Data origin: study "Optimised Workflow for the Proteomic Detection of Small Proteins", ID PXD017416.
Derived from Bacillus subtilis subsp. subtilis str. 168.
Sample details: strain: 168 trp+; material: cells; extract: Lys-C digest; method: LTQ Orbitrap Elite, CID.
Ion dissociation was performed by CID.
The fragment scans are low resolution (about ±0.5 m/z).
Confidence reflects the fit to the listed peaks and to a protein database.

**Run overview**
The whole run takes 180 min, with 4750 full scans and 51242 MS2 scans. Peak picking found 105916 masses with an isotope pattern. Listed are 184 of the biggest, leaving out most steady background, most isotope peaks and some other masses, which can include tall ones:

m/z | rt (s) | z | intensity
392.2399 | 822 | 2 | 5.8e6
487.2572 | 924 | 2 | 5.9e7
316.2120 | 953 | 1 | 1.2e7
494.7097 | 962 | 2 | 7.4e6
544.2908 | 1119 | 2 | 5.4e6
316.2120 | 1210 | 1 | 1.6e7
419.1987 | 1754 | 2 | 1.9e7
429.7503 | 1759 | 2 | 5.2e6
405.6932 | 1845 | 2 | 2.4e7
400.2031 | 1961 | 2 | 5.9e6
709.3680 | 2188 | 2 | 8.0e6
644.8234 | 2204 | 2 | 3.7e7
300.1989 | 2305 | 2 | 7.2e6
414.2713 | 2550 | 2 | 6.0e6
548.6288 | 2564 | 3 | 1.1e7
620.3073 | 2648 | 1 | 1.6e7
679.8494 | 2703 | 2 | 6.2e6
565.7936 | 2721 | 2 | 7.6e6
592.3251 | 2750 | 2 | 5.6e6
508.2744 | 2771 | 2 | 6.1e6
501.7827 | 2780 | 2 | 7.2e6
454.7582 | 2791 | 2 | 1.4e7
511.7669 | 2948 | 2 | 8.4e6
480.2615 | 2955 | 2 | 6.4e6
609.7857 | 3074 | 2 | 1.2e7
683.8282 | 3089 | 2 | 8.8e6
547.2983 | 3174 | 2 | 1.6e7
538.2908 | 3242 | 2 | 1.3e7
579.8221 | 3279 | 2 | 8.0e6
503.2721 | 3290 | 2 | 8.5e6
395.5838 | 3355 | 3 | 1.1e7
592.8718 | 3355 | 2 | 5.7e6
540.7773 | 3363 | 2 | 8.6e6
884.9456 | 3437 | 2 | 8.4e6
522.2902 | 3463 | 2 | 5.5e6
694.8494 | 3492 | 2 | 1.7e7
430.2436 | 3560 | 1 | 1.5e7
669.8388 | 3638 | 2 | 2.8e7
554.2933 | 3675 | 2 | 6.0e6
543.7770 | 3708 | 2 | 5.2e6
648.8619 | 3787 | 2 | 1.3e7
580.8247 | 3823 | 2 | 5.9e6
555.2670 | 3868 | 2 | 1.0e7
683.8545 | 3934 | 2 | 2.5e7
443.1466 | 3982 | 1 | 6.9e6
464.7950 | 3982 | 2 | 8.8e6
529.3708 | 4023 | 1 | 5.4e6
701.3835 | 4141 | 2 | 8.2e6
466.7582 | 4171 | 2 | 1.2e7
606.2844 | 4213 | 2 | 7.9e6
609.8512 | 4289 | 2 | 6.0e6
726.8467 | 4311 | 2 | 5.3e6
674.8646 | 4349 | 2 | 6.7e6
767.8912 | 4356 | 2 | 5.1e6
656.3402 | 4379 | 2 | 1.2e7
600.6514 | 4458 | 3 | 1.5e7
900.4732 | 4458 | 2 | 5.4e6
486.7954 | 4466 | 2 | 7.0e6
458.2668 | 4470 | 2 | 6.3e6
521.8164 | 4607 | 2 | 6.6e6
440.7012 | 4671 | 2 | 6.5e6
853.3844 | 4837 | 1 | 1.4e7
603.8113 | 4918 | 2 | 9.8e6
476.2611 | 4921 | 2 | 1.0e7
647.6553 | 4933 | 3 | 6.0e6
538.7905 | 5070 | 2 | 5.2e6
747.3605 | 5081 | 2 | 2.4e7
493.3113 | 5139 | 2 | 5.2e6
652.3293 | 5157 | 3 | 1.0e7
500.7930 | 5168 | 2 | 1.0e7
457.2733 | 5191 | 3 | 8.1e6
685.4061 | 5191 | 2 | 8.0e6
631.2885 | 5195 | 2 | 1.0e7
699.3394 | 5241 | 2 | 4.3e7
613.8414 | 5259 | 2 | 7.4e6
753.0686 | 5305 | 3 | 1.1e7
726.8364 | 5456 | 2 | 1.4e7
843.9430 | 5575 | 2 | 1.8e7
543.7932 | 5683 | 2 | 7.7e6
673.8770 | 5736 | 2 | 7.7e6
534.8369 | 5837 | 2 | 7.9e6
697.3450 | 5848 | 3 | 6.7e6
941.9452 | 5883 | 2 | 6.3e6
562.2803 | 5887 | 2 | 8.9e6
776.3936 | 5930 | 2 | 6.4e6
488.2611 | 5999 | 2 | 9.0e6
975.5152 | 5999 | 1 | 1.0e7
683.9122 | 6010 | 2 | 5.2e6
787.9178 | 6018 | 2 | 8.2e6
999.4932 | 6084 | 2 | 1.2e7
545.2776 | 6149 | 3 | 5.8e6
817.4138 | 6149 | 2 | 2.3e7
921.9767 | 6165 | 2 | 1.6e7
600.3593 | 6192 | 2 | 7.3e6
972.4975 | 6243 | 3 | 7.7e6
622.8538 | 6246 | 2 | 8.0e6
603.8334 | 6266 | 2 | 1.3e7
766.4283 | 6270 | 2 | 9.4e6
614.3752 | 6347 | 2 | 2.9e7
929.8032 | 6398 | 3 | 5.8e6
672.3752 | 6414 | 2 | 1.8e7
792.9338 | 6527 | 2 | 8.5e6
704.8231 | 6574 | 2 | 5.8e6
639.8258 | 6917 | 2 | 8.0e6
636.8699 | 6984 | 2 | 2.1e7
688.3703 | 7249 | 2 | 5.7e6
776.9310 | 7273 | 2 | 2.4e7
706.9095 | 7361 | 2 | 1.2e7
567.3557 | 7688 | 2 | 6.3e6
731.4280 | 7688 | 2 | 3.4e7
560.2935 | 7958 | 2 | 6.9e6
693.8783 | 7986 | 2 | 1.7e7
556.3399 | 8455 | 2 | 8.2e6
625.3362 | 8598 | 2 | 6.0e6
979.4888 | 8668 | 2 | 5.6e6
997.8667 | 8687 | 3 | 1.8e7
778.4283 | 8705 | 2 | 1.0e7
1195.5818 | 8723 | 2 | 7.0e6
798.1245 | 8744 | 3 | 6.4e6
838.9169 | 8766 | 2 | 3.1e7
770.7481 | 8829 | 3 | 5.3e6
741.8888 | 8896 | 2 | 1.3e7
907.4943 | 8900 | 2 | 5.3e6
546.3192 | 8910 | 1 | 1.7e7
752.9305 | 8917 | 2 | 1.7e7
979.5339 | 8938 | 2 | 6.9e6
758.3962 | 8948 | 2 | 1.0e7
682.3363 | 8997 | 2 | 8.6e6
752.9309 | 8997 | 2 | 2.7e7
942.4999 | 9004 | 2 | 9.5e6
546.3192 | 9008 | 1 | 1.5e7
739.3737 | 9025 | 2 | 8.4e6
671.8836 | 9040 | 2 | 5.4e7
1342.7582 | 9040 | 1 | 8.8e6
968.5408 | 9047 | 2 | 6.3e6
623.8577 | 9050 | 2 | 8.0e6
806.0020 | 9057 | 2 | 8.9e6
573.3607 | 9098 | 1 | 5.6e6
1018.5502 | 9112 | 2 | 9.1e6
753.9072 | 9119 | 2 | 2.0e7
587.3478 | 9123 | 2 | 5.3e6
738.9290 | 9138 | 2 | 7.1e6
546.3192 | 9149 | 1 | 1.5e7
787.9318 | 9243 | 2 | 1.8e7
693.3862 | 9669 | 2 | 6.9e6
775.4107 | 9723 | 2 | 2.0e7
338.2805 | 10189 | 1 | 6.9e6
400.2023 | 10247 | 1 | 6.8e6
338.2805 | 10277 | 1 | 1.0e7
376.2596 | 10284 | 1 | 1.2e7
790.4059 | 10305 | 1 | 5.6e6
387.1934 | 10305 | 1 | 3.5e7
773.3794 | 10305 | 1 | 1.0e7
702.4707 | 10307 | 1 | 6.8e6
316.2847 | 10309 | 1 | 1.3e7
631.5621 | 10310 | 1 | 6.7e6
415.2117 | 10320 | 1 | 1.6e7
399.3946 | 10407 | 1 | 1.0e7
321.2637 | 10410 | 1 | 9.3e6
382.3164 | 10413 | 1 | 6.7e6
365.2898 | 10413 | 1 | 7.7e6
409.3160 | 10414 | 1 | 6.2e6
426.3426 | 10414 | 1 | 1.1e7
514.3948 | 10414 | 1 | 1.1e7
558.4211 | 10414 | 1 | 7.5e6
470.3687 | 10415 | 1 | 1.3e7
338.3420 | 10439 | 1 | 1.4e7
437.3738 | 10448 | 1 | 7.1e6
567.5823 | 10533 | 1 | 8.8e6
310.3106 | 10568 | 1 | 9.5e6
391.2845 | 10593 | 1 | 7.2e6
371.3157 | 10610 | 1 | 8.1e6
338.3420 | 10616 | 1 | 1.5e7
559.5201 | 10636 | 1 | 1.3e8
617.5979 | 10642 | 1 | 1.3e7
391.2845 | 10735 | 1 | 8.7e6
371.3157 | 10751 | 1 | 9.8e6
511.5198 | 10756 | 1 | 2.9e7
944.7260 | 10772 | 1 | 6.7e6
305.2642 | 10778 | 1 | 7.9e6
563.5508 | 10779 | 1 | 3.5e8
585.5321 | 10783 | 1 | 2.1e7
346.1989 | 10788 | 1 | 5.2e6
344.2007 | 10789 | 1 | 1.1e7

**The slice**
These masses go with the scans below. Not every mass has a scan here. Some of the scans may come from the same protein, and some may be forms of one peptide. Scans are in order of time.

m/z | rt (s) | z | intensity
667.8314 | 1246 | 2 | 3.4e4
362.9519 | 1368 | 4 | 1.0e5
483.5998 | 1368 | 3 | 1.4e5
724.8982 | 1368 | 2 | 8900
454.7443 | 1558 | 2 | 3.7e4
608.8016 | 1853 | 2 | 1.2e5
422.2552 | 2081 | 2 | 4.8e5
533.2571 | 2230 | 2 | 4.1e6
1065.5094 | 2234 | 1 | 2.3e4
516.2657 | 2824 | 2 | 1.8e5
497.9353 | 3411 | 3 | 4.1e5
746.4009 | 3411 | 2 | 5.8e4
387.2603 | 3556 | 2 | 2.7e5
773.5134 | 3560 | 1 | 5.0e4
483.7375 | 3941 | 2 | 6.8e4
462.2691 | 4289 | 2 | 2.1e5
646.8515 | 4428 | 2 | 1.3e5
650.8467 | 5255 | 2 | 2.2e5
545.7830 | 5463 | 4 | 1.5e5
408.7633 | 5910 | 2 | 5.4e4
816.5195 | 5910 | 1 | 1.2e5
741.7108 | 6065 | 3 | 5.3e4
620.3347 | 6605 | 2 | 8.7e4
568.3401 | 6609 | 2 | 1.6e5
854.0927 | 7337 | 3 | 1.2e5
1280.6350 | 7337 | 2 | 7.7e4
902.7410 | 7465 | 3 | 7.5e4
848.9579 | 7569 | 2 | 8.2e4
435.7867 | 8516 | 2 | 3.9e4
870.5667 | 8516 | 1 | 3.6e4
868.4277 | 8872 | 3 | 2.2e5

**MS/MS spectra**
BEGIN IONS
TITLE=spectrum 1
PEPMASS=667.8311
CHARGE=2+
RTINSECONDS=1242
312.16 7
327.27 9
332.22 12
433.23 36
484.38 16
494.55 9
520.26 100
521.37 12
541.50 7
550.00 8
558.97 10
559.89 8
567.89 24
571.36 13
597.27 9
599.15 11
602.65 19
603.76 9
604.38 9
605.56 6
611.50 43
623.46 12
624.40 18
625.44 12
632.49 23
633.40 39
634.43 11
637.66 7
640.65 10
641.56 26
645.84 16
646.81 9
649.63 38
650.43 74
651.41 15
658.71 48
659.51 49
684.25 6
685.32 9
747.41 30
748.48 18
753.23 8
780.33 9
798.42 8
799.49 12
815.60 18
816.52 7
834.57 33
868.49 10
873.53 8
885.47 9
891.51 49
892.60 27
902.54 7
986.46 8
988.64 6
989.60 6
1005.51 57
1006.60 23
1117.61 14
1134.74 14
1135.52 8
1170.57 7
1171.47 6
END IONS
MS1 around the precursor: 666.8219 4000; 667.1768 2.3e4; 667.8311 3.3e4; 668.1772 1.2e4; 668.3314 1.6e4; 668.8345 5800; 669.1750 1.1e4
Interpreted peaks: y3 (332.22), y4 (433.23), y5 (520.26), y6 (633.40), y7 (747.41), y8 (834.57), y9 (891.51), y10 (1005.51), y11++ (567.89), y12++ (611.50), b9 (902.54), y9-H2O (873.53), y10-NH3 (988.64), b3-H2O (312.16), b6-NH3 (571.36), b7-H2O (684.25), b7-NH3 (685.32), b8-NH3 (798.42), b9-NH3 (885.47), b10-NH3 (986.46), b12-H2O (1170.57), p-H2O++ (658.71), y5 13C (521.37), y6 13C (634.43), y7 13C (748.48), y9 13C (892.60), y10 13C (1006.60)
Proposed sequence: LSENGSNLSTGQK (0.99)

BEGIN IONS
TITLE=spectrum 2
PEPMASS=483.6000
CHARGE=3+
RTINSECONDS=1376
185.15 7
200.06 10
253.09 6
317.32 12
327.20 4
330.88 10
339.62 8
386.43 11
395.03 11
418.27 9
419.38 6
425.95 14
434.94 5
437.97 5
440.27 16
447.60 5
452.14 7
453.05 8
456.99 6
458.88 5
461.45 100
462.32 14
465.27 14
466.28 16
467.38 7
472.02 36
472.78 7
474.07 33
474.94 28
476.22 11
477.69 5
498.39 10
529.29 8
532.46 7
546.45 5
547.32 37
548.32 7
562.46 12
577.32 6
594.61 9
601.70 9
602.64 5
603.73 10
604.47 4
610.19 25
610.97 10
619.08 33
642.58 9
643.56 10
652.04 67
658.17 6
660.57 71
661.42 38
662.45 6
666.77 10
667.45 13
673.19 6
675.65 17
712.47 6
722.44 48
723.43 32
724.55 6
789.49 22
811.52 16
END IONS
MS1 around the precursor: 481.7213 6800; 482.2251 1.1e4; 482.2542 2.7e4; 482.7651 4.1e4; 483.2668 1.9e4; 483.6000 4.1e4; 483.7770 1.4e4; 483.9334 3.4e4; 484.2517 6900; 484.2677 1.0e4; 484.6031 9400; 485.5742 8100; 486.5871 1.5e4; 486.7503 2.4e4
Interpreted peaks: y3 (418.27), y4 (547.32), y5 (660.57), y5++ (330.88), y6++ (395.03), y7++ (476.22), y9++ (619.08), y10++ (675.65), b4 (498.39), b6 (789.49), b9++ (594.61), b10++ (652.04), y4-H2O (529.29), y4 13C (548.32)
Proposed sequence: VIREYQIERDK (0.99)

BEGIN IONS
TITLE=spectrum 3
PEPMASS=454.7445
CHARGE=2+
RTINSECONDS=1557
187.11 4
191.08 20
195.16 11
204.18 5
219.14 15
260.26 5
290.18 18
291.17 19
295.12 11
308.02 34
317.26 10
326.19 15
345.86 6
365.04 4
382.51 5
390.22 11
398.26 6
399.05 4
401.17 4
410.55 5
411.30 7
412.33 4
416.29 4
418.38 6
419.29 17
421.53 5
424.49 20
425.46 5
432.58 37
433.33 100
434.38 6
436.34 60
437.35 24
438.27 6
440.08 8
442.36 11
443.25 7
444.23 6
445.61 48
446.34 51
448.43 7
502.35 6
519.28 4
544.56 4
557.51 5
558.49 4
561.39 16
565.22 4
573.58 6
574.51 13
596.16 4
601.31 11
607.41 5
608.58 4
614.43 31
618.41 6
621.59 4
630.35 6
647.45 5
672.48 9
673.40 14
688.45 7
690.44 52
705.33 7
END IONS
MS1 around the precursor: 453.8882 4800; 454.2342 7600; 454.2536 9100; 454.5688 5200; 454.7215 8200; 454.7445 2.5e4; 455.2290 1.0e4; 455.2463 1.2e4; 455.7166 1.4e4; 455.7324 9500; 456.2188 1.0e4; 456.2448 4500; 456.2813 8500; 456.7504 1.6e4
Interpreted peaks: y2 (204.18), y3 (291.17), y4 (390.22), y5 (561.39), y6 (690.44), y7++ (419.29), b2 (219.14), b4 (519.28), b5 (618.41), b6 (705.33), y6-NH3 (673.40), b4-NH3 (502.35), b5-NH3 (601.31), b6-NH3 (688.45), a2 (191.08), p-H2O++ (445.61)
Proposed sequence: AFEK[+43.0058]VSGK (0.90)

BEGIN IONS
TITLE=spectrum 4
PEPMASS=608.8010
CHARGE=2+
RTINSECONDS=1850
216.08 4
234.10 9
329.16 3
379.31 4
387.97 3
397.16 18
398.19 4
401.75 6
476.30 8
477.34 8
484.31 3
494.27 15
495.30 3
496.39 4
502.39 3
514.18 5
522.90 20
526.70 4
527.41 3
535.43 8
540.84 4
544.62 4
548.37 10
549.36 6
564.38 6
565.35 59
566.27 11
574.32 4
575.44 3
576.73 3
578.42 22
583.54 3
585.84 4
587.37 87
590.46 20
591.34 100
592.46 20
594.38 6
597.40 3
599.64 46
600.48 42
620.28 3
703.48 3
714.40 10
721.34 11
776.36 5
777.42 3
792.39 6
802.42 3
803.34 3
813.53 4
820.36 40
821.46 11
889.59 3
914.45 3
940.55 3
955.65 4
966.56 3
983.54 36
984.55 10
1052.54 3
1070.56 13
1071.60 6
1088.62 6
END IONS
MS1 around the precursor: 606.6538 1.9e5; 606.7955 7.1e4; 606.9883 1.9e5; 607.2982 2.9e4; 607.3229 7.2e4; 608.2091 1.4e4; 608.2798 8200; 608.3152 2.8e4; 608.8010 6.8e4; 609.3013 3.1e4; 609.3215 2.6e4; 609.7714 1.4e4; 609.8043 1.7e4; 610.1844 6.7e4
Interpreted peaks: y2 (234.10), y3 (397.16), y4 (496.39), y5 (597.40), y8++ (522.90), b2 (329.16), b4 (620.28), b5 (721.34), b6 (820.36), b7 (983.54), b8 (1070.56), y2-H2O (216.08), b6-H2O (802.42), b6-NH3 (803.34), b8-H2O (1052.54), a6 (792.39), p-H2O++ (599.64), y3 13C (398.19), b6 13C (821.46), b7 13C (984.55), b8 13C (1071.60)
Proposed sequence: [+43.0058]-ERYQTVYSK (0.30)

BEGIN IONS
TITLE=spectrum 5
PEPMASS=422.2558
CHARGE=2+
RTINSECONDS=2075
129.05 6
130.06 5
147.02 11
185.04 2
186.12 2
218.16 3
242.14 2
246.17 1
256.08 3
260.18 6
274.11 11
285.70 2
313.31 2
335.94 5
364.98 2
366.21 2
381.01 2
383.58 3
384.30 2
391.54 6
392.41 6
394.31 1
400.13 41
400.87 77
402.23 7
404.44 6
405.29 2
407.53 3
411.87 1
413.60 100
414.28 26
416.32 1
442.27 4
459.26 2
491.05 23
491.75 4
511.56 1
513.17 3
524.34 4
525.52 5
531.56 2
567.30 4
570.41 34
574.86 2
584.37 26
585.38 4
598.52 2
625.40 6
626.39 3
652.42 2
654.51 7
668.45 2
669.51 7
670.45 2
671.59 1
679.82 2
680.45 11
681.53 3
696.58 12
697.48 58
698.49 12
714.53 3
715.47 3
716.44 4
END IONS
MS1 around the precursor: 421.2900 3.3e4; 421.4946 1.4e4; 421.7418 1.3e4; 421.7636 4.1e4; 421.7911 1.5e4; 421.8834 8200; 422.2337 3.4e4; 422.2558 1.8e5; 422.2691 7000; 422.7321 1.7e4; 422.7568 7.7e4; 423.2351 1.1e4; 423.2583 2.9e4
Interpreted peaks: y1 (147.02), y2 (260.18), y4 (402.23), b3 (442.27), b5 (584.37), b6 (697.48), y2-H2O (242.14), b5-NH3 (567.30), b6-NH3 (680.45), a3 (414.28), p-H2O++ (413.60), b5 13C (585.38), b6-NH3 13C (681.53), b6 13C (698.49)
Proposed sequence: [+43.0058]-LREAAIK (0.85)

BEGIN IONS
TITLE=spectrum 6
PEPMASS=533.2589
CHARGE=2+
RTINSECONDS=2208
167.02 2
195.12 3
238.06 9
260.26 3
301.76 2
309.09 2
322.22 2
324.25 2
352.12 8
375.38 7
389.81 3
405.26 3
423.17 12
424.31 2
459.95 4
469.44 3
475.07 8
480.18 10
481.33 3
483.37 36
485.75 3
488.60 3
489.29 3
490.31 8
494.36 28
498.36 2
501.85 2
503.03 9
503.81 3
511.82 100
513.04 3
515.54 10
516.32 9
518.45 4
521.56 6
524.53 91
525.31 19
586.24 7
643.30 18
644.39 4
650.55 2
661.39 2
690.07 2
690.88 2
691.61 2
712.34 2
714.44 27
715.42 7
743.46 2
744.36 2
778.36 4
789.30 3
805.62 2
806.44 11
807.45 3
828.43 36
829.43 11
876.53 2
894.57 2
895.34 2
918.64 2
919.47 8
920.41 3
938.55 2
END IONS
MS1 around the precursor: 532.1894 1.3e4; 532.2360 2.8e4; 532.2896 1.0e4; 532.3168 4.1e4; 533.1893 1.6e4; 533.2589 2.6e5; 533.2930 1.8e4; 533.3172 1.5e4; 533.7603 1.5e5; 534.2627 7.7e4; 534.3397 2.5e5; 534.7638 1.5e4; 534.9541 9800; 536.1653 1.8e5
Interpreted peaks: y2 (260.26), y4 (480.18), y6 (714.44), y7 (828.43), y8++ (483.37), b2 (238.06), b3 (352.12), b5 (586.24), b7 (806.44), b8 (919.47), b7-NH3 (789.30), a7 (778.36), b4 or y3 (423.17), b6 or y5 (643.30), p-H2O++ (524.53), y4 13C (481.33), y6 13C (715.42), b7 13C (807.45), y7 13C (829.43), b8 13C (920.41)
Proposed sequence: [+43.0058]-GHNAYGYLK (0.85)

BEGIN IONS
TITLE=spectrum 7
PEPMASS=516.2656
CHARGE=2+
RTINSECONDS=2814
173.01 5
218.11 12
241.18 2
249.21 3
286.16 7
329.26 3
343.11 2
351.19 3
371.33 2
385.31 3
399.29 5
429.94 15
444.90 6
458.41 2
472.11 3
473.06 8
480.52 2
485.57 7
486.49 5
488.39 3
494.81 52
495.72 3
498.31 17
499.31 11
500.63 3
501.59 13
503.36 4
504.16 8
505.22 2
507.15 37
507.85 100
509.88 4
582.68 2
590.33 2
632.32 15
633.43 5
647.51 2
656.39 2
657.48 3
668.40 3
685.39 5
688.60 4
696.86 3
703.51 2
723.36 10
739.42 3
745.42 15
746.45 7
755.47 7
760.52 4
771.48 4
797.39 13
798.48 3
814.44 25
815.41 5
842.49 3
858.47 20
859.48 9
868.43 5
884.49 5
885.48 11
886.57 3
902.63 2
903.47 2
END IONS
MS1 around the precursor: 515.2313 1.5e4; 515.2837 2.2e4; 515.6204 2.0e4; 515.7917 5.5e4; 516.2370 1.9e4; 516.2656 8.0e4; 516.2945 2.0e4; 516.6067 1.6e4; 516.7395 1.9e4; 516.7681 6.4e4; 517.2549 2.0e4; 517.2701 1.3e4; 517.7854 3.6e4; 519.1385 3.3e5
Interpreted peaks: nothing assigned
Proposed sequence: no confident match

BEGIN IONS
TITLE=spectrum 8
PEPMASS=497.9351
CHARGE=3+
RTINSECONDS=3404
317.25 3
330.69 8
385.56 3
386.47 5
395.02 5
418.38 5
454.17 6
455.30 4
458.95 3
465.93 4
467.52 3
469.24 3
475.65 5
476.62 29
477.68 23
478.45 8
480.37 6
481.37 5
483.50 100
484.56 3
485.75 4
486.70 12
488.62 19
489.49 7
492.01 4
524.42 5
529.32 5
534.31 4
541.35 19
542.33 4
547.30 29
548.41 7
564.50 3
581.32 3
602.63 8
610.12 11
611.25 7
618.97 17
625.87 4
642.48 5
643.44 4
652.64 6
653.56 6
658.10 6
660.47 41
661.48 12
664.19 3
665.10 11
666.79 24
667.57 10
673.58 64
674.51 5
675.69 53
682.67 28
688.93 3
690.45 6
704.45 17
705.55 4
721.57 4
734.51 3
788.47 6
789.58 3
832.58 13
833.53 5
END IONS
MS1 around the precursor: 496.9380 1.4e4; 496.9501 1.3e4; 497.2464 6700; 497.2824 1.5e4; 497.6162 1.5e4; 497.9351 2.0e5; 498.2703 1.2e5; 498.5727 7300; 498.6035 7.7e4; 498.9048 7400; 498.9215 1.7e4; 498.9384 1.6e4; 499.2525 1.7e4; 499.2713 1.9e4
Relative to scan 2, the neutral mass is about 43.01 Da heavier. Shared peaks include scan 2's y3, y4, y5, y7++, y9++ and y10++. Shifted by that mass, divided by the ion's charge: scan 2's b4 to 541.35, b6 to 832.58, b10++ to 673.58.
Interpreted peaks: y3 (418.38), y4 (547.30), y5 (660.47), y6 (788.47), y7++ (476.62), y9++ (618.97), y10++ (675.69), b4 (541.35), b5 (704.45), b6 (832.58), b10++ (673.58), y9-H2O++ (610.12), b4 13C (542.33), y4 13C (548.41), y5 13C (661.48), b5 13C (705.55), y6 13C (789.58), b6 13C (833.53)
Proposed sequence: [+43.0058]-VIREYQIERDK (0.90)

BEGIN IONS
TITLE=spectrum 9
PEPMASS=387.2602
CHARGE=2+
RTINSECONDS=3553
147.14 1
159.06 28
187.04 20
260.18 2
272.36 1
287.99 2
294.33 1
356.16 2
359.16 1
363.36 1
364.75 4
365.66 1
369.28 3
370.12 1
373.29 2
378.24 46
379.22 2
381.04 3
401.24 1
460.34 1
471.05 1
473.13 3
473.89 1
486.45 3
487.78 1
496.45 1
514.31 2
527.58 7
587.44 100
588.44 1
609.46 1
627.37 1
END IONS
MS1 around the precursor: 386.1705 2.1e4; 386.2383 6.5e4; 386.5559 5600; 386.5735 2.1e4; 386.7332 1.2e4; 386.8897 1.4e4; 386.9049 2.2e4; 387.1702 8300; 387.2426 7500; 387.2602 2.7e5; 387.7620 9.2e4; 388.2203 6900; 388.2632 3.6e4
Interpreted peaks: y3 (373.29), y4 (486.45), y5 (587.44), b2 (187.04), a2 (159.06), p-H2O++ (378.24), y5 13C (588.44)
Proposed sequence: SVTLLIK (0.99)

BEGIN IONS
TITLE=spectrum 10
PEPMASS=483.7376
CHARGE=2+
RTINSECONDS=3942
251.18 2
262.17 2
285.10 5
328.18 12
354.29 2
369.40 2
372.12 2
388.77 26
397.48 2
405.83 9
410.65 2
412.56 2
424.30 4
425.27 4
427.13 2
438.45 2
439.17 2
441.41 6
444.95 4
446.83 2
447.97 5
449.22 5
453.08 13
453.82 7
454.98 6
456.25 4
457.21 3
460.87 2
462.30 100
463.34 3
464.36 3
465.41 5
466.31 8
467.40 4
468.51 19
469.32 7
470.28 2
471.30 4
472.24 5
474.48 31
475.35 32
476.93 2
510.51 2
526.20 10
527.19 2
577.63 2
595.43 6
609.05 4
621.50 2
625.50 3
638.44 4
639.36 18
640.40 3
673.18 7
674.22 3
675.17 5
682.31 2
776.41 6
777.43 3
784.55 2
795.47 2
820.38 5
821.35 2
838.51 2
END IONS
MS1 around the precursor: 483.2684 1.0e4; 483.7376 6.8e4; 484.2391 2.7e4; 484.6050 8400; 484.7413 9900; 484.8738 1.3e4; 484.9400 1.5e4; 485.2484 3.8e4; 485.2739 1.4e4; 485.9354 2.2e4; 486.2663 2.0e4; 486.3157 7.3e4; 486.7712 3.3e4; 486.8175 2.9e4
Interpreted peaks: y2 (262.17), y3 (425.27), y4 (526.20), y5 (639.36), y6 (776.41), y6++ (388.77), b2 (328.18), b6 (820.38), p-H2O++ (474.48), y4 13C (527.19), y5 13C (640.40), y6 13C (777.43), b6 13C (821.35)
Proposed sequence: [+43.0058]-FHLTYDK (0.90)

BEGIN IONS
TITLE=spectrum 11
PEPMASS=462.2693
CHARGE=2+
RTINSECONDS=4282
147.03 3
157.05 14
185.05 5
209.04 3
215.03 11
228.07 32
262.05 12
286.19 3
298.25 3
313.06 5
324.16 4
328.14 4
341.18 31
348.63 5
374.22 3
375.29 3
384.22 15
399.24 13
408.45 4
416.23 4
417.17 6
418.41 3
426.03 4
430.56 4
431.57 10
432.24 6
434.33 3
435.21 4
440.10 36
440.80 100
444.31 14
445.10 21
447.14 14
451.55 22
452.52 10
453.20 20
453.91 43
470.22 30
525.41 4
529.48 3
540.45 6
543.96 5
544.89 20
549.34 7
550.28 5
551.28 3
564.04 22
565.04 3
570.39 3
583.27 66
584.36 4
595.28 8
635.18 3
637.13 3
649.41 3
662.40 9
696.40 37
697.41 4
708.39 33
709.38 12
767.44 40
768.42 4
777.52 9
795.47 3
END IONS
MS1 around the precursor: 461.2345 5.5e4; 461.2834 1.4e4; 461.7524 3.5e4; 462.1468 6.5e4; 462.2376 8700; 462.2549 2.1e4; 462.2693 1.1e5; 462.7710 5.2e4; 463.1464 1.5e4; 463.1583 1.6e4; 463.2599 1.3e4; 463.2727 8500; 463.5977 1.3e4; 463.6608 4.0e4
Interpreted peaks: y1 (147.03), y2 (262.05), y3 (399.24), y4 (470.22), y5 (583.27), y6 (696.40), y6++ (348.63), y7 (767.44), y7++ (384.22), b1 (157.05), b2 (228.07), b3 (341.18), b5 (525.41), b6 (662.40), b7 (777.52), y5 13C (584.36), y6 13C (697.41), y7 13C (768.42)
Proposed sequence: [+43.0058]-IALIAHDK (0.85)

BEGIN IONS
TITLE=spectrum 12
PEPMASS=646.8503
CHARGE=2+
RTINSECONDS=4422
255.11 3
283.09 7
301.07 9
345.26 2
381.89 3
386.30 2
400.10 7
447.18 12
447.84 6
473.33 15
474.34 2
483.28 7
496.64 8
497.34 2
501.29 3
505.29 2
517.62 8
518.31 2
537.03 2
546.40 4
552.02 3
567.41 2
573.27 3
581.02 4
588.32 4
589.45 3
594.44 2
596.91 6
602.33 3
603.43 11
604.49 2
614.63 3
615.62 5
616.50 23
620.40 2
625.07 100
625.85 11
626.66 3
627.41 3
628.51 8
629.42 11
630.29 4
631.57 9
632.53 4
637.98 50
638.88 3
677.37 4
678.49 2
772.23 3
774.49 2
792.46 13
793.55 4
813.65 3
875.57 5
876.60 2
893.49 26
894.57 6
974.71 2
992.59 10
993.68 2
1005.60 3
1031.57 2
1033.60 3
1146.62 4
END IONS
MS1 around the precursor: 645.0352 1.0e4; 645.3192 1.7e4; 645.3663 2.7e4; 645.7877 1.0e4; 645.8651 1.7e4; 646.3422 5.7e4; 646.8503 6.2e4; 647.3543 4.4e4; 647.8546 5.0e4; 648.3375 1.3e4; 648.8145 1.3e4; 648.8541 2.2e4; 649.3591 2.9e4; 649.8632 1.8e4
Interpreted peaks: y4 (473.33), y5 (588.32), y7 (792.46), y8 (893.49), y8++ (447.18), y9 (992.59), y9++ (496.64), b3 (301.07), b5 (501.29), b10 (1033.60), b11 (1146.62), y6-H2O (627.41), y7-H2O (774.49), y8-H2O (875.57), b3-H2O (283.09), b5-H2O (483.28), a6 (620.40), a7 (677.37), p-H2O++ (637.98), y4 13C (474.34), y7 13C (793.55), y8-H2O 13C (876.60), y8 13C (894.57), y9 13C (993.68)
Proposed sequence: [+43.0058]-GTVVTFGDGRLK (0.85)

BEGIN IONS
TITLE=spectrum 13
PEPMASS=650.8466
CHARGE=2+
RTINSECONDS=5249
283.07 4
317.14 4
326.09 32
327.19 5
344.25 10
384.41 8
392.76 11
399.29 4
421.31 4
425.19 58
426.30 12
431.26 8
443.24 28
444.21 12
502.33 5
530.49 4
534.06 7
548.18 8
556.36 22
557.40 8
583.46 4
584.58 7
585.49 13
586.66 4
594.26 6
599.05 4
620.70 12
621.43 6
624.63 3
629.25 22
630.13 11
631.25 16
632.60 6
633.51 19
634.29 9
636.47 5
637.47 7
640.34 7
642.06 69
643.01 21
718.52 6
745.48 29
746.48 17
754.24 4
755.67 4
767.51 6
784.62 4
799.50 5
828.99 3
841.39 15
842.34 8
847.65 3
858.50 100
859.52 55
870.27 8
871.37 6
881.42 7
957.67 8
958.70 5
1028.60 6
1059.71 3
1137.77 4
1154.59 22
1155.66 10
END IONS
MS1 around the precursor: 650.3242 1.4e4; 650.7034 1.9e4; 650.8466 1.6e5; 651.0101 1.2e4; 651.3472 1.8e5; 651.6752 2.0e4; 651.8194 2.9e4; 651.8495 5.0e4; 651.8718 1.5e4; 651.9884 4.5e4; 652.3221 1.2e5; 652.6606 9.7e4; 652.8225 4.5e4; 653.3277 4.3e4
Interpreted peaks: y3 (317.14), y4 (431.26), y5 (502.33), y6 (631.25), y7 (745.48), y8 (858.50), y9 (957.67), b3 (344.25), b4 (443.24), b5 (556.36), b7 (799.50), b11 (1154.59), y8-NH3 (841.39), b3-H2O (326.09), b4-H2O (425.19), p-H2O++ (642.06), b5 13C (557.40), y7 13C (746.48), y8-NH3 13C (842.34), y8 13C (859.52), y9 13C (958.70), b11 13C (1155.66)
Proposed sequence: [+43.0058]-AQTVINEANGLK (0.90)

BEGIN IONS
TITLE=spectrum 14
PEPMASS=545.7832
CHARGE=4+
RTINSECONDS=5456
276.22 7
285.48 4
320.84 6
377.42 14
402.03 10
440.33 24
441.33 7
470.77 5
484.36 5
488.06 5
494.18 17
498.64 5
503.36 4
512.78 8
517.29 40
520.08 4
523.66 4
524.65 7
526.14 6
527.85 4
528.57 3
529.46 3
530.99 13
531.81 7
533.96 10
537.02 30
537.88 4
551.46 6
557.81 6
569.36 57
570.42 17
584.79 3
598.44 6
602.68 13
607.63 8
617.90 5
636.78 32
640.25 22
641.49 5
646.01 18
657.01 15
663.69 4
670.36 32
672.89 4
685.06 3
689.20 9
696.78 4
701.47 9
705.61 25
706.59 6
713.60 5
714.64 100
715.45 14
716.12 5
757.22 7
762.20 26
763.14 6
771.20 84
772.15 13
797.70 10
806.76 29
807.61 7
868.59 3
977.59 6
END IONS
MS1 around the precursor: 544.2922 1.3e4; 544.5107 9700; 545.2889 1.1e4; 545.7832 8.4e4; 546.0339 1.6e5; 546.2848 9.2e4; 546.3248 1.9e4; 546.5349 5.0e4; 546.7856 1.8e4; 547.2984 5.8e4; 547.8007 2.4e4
Interpreted peaks: y4 (440.33), y5 (569.36), y6 (640.25), y7++ (377.42), y8 (868.59), y10++ (533.96), y11++ (602.68), y13+++ (494.18), y17+++ (636.78), y18+++ (670.36), y19+++ (689.20), b7 (701.47), b9 (977.59), b10++ (557.81), b12++ (657.01), b13++ (714.64), b14++ (771.20), b15++ (806.76), b18+++ (646.01), b13-H2O++ (705.61), b14-H2O++ (762.20), b15-H2O++ or y14++ (797.70), y4 13C (441.33), y5 13C (570.42)
Proposed sequence: DGTGVRDYIHVVDLAEGHVK (0.99)

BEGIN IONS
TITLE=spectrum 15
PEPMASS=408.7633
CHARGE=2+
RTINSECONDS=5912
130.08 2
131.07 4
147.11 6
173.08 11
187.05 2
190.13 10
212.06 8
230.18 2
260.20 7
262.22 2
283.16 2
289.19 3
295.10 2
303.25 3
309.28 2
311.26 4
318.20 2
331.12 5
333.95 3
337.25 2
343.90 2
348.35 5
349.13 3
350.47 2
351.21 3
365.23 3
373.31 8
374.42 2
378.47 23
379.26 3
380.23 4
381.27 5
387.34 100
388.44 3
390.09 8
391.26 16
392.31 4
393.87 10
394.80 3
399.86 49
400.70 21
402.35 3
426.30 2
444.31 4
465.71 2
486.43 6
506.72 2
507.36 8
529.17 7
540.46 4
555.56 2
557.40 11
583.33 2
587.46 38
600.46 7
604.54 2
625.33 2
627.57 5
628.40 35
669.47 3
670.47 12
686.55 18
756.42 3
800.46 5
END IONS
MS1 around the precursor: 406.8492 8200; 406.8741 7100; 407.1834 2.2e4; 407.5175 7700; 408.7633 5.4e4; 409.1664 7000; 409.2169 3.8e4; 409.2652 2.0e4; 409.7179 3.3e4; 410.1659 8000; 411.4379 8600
Relative to scan 9, this peptide measures about 43.01 Da heavier. Shared peaks include scan 9's y3, y4 and y5. Moved by the same mass: scan 9's b2 to 230.18.
Interpreted peaks: y1 (147.11), y2 (260.20), y3 (373.31), y4 (486.43), y5 (587.46), y6 (686.55), b1 (131.07), b2 (230.18), b3 (331.12), b4 (444.31), b5 (557.40), b6 (670.47), y6-NH3 (669.47), b2-H2O (212.06), b4-H2O (426.30), a3 (303.25), p-H2O++ (399.86), y3 13C (374.42)
Proposed sequence: [+43.0058]-SVTLLIK (0.85)

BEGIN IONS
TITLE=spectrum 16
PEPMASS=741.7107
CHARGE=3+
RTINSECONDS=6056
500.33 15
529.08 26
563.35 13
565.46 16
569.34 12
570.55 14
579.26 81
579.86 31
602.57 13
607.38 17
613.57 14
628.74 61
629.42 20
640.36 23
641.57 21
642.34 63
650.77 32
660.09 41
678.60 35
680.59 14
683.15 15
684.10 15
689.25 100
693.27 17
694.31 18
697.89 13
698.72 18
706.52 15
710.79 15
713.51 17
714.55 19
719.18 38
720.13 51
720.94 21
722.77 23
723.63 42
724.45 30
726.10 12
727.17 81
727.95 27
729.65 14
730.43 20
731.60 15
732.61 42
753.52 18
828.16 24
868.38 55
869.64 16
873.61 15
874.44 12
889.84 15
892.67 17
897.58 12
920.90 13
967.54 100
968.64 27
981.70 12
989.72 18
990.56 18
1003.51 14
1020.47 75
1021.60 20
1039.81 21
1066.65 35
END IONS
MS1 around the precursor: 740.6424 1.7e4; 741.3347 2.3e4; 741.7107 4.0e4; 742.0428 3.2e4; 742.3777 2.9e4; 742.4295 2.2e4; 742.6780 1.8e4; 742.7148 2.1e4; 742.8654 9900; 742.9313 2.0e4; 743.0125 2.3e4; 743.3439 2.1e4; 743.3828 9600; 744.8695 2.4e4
Compared with scan 14, this peptide measures about 43.01 Da heavier. Recurring here: scan 14's y5, y6, y8, y11++ and y19+++. Moved by the same mass, divided by the ion's charge: that scan's b9 to 1020.47, b10++ to 579.26, b12++ to 678.60, b15++ to 828.16, b18+++ to 660.09.
Interpreted peaks: y5 (569.34), y6 (640.36), y7 (753.52), y8 (868.38), y9 (967.54), y10 (1066.65), y11++ (602.57), y19+++ (689.25), b9 (1020.47), b10++ (579.26), b11++ (628.74), b12++ (678.60), b15++ (828.16), b16++ (892.67), b17++ (920.90), b18++ (989.72), b18+++ (660.09), b9-NH3 (1003.51), y9 13C (968.64), b9 13C (1021.60)
Proposed sequence: [+43.0058]-DGTGVRDYIHVVDLAEGHVK (0.55)

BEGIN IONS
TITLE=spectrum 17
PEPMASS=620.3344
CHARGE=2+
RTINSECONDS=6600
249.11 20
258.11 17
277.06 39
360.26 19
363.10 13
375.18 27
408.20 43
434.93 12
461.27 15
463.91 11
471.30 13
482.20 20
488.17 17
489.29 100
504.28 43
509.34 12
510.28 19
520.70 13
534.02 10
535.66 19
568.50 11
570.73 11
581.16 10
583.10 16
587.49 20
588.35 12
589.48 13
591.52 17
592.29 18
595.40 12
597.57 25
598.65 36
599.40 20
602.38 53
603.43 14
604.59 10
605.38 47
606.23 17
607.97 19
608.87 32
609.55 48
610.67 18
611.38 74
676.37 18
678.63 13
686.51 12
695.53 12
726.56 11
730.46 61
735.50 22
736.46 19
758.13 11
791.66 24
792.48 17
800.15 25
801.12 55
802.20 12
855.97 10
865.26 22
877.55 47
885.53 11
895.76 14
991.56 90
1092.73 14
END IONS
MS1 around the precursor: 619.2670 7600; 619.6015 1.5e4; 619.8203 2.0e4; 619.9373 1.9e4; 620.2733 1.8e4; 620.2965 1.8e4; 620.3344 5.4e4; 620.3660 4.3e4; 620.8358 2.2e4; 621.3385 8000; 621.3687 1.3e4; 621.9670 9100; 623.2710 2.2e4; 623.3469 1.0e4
Interpreted peaks: y3 (375.18), y4 (504.28), y6 (730.46), y7 (877.55), y8 (991.56), y9 (1092.73), b2 (249.11), b3 (363.10), b4 (510.28), y5-H2O (599.40), b5-H2O (605.38), a4 (482.20), p-H2O++ (611.38), b5-H2O 13C (606.23)
Proposed sequence: FTNFILEIDK (0.99)

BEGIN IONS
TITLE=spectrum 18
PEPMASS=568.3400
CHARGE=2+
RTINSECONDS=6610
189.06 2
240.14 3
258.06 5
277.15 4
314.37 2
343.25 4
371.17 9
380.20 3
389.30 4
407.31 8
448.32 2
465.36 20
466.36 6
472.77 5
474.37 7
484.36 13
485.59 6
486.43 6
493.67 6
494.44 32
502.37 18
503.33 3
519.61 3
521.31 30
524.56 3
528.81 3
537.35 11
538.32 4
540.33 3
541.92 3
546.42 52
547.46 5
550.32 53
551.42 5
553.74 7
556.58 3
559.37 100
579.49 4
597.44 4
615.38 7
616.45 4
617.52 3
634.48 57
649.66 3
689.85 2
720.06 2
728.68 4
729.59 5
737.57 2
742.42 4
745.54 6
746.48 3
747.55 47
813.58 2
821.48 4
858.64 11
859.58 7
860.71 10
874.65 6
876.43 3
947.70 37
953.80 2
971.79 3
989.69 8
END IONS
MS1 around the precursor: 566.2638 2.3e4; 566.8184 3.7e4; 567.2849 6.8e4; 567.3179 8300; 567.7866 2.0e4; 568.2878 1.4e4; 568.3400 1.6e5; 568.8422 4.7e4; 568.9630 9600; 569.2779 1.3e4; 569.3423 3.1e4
Interpreted peaks: y3 (407.31), y4 (521.31), y5 (634.48), y6 (747.55), y7 (860.71), y8 (947.70), b5 (502.37), b6 (615.38), b9 (989.69), y8-H2O++ (465.36), b4-H2O (371.17), b5-H2O (484.36), b6-H2O (597.44), b8-H2O (858.64), p-H2O++ (559.37)
Proposed sequence: STSLLINFLK (0.99)

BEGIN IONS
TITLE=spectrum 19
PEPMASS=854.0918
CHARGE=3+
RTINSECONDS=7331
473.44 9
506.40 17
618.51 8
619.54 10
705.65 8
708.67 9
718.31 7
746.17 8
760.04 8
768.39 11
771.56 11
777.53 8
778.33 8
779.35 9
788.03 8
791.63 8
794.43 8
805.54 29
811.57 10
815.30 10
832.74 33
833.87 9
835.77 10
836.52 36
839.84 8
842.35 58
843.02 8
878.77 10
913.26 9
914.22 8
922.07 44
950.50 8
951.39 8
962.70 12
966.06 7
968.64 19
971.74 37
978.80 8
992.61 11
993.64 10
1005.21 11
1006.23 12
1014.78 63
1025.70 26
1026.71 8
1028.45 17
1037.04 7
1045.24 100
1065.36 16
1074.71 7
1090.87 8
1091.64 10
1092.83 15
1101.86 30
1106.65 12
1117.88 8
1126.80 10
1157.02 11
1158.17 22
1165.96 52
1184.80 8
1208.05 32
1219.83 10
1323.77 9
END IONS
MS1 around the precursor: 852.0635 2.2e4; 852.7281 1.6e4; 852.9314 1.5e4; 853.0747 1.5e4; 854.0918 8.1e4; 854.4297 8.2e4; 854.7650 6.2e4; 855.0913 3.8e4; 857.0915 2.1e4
Interpreted peaks: y4 (506.40), y5 (619.54), y7 (805.54), y8 (968.64), y9 (1025.70), y10 (1126.80), y22++ (1117.88), b10 (992.61), b11 (1106.65), b12 (1219.83), b16++ (768.39), b18++ (878.77), b19++ (922.07), b20++ (971.74), b21++ (1028.45), b22++ (1092.83), b23++ (1158.17), b24++ (1208.05), y13-H2O (1323.77), y20-H2O++ (1014.78), b9-H2O (811.57), b17-H2O++ (788.03), b19-H2O++ (913.26), b20-H2O++ (962.70), y9 13C (1026.71)
Proposed sequence: VLNSTGADAYNLGTGTGYSVLEMVK (0.90)

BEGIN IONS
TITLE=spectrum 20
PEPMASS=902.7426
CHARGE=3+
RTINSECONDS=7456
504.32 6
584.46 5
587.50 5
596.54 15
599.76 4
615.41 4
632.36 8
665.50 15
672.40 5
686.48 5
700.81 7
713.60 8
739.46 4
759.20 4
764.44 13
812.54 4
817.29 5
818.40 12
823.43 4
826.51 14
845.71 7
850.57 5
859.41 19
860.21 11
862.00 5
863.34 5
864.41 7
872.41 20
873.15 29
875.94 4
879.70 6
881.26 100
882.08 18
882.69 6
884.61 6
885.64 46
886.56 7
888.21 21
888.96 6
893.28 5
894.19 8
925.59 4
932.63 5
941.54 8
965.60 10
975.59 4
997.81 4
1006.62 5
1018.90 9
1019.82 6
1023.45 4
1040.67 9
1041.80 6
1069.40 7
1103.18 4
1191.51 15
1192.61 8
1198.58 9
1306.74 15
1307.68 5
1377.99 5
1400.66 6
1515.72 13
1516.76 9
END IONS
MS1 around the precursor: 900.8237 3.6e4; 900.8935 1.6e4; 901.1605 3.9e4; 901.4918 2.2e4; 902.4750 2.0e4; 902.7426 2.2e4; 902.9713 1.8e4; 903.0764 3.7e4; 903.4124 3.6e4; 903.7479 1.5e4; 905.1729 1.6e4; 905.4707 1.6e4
Interpreted peaks: y5 (632.36), y6 (818.40), y7 (965.60), y9 (1191.51), y9++ (596.54), y10 (1306.74), b5 (584.46), b7 (826.51), b8 (941.54), b10 (1198.58), b11++ (665.50), b12 (1400.66), b12++ (700.81), b13 (1515.72), y5-NH3 (615.41), y9 13C (1192.61), y10 13C (1307.68), b13 13C (1516.76)
Proposed sequence: [+43.0058]-EARIAELDEQMADPEFWNDQQK (0.75)

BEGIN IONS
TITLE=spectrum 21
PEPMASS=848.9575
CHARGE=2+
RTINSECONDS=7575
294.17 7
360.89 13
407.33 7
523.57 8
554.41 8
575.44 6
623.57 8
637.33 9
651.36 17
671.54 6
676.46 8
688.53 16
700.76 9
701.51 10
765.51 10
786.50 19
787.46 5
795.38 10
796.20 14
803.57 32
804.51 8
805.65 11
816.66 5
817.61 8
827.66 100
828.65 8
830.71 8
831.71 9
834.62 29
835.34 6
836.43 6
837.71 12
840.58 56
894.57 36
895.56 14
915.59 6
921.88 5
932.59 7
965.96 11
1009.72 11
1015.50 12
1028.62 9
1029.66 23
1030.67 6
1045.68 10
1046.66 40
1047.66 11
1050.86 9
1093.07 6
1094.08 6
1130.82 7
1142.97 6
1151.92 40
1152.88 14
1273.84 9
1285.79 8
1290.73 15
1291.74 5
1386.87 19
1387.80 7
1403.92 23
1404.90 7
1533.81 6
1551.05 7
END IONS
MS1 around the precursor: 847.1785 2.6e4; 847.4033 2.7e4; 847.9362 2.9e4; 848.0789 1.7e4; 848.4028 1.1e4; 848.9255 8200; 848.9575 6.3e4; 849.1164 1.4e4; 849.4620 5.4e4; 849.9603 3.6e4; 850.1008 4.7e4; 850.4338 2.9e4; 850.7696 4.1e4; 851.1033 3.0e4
Interpreted peaks: y2 (294.17), y3 (407.33), y4 (554.41), y5 (651.36), y6 (765.51), y7 (894.57), y8 (1009.72), y10 (1285.79), b4 (575.44), b5 (688.53), b6 (803.57), b7 (932.59), b8 (1046.66), b10 (1290.73), b11 (1403.92), b12 (1551.05), b5-NH3 (671.54), b6-NH3 (786.50), b7-NH3 (915.59), b8-H2O (1028.62), b8-NH3 (1029.66), b11-NH3 (1386.87), b12-NH3 (1533.81), b6-NH3 13C (787.46), b6 13C (804.51), y7 13C (895.56), b8-NH3 13C (1030.67), b8 13C (1047.66), b10 13C (1291.74), b11-NH3 13C (1387.80), b11 13C (1404.90)
Proposed sequence: [+43.0058]-RIVYIDENPFLFK (0.75)

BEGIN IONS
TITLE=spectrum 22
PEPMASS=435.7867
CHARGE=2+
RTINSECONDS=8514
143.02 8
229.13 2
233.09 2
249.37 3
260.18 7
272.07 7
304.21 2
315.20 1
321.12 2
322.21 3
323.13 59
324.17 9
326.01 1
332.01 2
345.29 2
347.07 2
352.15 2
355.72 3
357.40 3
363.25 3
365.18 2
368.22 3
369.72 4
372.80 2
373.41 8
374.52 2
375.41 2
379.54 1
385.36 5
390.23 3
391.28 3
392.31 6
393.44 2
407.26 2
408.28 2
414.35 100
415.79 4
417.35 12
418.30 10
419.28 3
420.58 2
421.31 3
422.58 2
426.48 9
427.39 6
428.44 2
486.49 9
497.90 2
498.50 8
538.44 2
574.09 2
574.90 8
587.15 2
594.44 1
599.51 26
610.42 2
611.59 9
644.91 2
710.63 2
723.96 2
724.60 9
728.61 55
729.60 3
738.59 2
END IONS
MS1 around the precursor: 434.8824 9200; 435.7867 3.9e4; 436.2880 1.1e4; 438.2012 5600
Interpreted peaks: y2 (260.18), y3 (373.41), y4 (486.49), y5 (599.51), y6 (728.61), b1 (143.02), b2 (272.07), b3 (385.36), b4 (498.50), b5 (611.59), b6 (724.60), a3 (357.40), y3 13C (374.52), y6 13C (729.60)
Proposed sequence: [+43.0058]-VELLLLK (0.85)

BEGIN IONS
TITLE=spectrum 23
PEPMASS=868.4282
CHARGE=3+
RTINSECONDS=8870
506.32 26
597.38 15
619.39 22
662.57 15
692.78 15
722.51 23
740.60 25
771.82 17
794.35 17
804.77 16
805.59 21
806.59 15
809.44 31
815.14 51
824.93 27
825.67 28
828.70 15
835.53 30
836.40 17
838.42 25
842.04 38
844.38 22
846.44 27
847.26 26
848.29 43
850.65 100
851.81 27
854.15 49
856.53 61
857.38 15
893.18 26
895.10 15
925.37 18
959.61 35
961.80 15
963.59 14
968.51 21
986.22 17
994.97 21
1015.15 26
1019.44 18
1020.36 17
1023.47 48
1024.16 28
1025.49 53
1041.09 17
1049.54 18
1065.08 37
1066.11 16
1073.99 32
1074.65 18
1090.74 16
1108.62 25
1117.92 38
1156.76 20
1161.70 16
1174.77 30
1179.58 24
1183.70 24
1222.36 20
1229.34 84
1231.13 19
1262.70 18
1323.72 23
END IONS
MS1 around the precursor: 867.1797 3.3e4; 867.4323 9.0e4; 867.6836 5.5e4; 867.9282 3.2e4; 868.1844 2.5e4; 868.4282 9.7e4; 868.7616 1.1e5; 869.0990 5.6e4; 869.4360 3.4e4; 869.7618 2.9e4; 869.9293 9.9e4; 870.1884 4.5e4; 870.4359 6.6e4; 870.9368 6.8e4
Relative to scan 19, the neutral mass is about 43.01 Da heavier. The peaks in common include that scan's y4, y5, y7, y8, y9 and y22++. Shifted by that mass, divided by the ion's charge: scan 19's b12 to 1262.70, b21++ to 1049.54, b23++ to 1179.58, b24++ to 1229.34.
Interpreted peaks: y4 (506.32), y5 (619.39), y7 (805.59), y8 (968.51), y9 (1025.49), y11 (1183.70), y18++ (959.61), y19++ (994.97), y20++ (1023.47), y21++ (1073.99), y22++ (1117.92), y23++ (1174.77), y24++ (1231.13), b12 (1262.70), b21++ (1049.54), b23++ (1179.58), b24++ (1229.34), b6-H2O (597.38), b17-H2O++ (809.44), y10-H2O or y22-H2O++ (1108.62)
Proposed sequence: [+43.0058]-VLNSTGADAYNLGTGTGYSVLEMVK (0.75)

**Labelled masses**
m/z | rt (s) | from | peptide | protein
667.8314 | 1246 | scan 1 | LSENGSNLSTGQK | sunT
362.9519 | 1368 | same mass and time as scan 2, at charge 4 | VIREYQIERDK | rok
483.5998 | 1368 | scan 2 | VIREYQIERDK | rok
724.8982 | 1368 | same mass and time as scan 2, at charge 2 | VIREYQIERDK | rok
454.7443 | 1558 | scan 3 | AFEK[+43.0058]VSGK | galE
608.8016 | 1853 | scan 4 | [+43.0058]-ERYQTVYSK (only a guess) | queA, if the peptide is right
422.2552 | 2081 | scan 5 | [+43.0058]-LREAAIK | rok
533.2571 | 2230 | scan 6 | [+43.0058]-GHNAYGYLK | prfB
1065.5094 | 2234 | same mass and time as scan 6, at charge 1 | [+43.0058]-GHNAYGYLK | prfB
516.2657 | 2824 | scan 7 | unlabelled | -
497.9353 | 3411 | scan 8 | [+43.0058]-VIREYQIERDK | rok
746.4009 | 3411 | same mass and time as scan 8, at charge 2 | [+43.0058]-VIREYQIERDK | rok
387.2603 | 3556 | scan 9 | SVTLLIK | prfB
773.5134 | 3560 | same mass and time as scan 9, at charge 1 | SVTLLIK | prfB
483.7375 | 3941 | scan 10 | [+43.0058]-FHLTYDK | sunT
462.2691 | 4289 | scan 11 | [+43.0058]-IALIAHDK | mgsA
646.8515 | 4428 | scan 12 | [+43.0058]-GTVVTFGDGRLK | queA
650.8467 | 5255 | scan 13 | [+43.0058]-AQTVINEANGLK | prfB
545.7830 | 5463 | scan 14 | DGTGVRDYIHVVDLAEGHVK | galE
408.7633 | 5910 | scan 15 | [+43.0058]-SVTLLIK | prfB
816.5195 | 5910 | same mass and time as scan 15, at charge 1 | [+43.0058]-SVTLLIK | prfB
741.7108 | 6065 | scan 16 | [+43.0058]-DGTGVRDYIHVVDLAEGHVK (uncertain) | galE, if the peptide is right
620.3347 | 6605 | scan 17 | FTNFILEIDK | sunT
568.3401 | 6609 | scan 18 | STSLLINFLK | sunT
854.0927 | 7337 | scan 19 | VLNSTGADAYNLGTGTGYSVLEMVK | galE
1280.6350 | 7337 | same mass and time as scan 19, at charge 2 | VLNSTGADAYNLGTGTGYSVLEMVK | galE
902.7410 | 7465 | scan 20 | [+43.0058]-EARIAELDEQMADPEFWNDQQK (uncertain) | prfB, if the peptide is right
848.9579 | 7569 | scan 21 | [+43.0058]-RIVYIDENPFLFK (uncertain) | sunT, if the peptide is right
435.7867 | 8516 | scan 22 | [+43.0058]-VELLLLK | queA
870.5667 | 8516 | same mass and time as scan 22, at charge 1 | [+43.0058]-VELLLLK | queA
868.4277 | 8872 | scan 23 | [+43.0058]-VLNSTGADAYNLGTGTGYSVLEMVK (uncertain) | galE, if the peptide is right

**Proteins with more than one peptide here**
- Scans 1, 10, 17 and 18: 4 peptides of SPbeta prophage-derived sublancin-168-processing and transport ATP-binding protein SunT (sunT, P68579). These scans cover residues 131-140, 343-352, 370-376 and 612-624 of its 705 residues. Scan 21 may belong here too.
- Scans 2, 5 and 8: 2 peptides of Repressor Rok (rok, O34857). These scans cover residues 22-32 and 120-126 of its 191 residues.
- Scans 3, 14 and 19: 3 peptides of UDP-glucose 4-epimerase (galE, P55180). These scans cover residues 225-244 and 249-281 of its 339 residues. Scans 16 and 23 may belong here too.
- Scans 6, 9, 13 and 15: 3 peptides of Peptide chain release factor 2 (prfB, P28367). These scans cover residues 52-63 and 177-192 of its 366 residues. Scan 20 may belong here too.
- Scans 12 and 22: 2 peptides of S-adenosylmethionine:tRNA ribosyltransferase-isomerase (queA, O32054). These scans cover residues 79-85 and 105-116 of its 342 residues. Scan 4 may belong here too.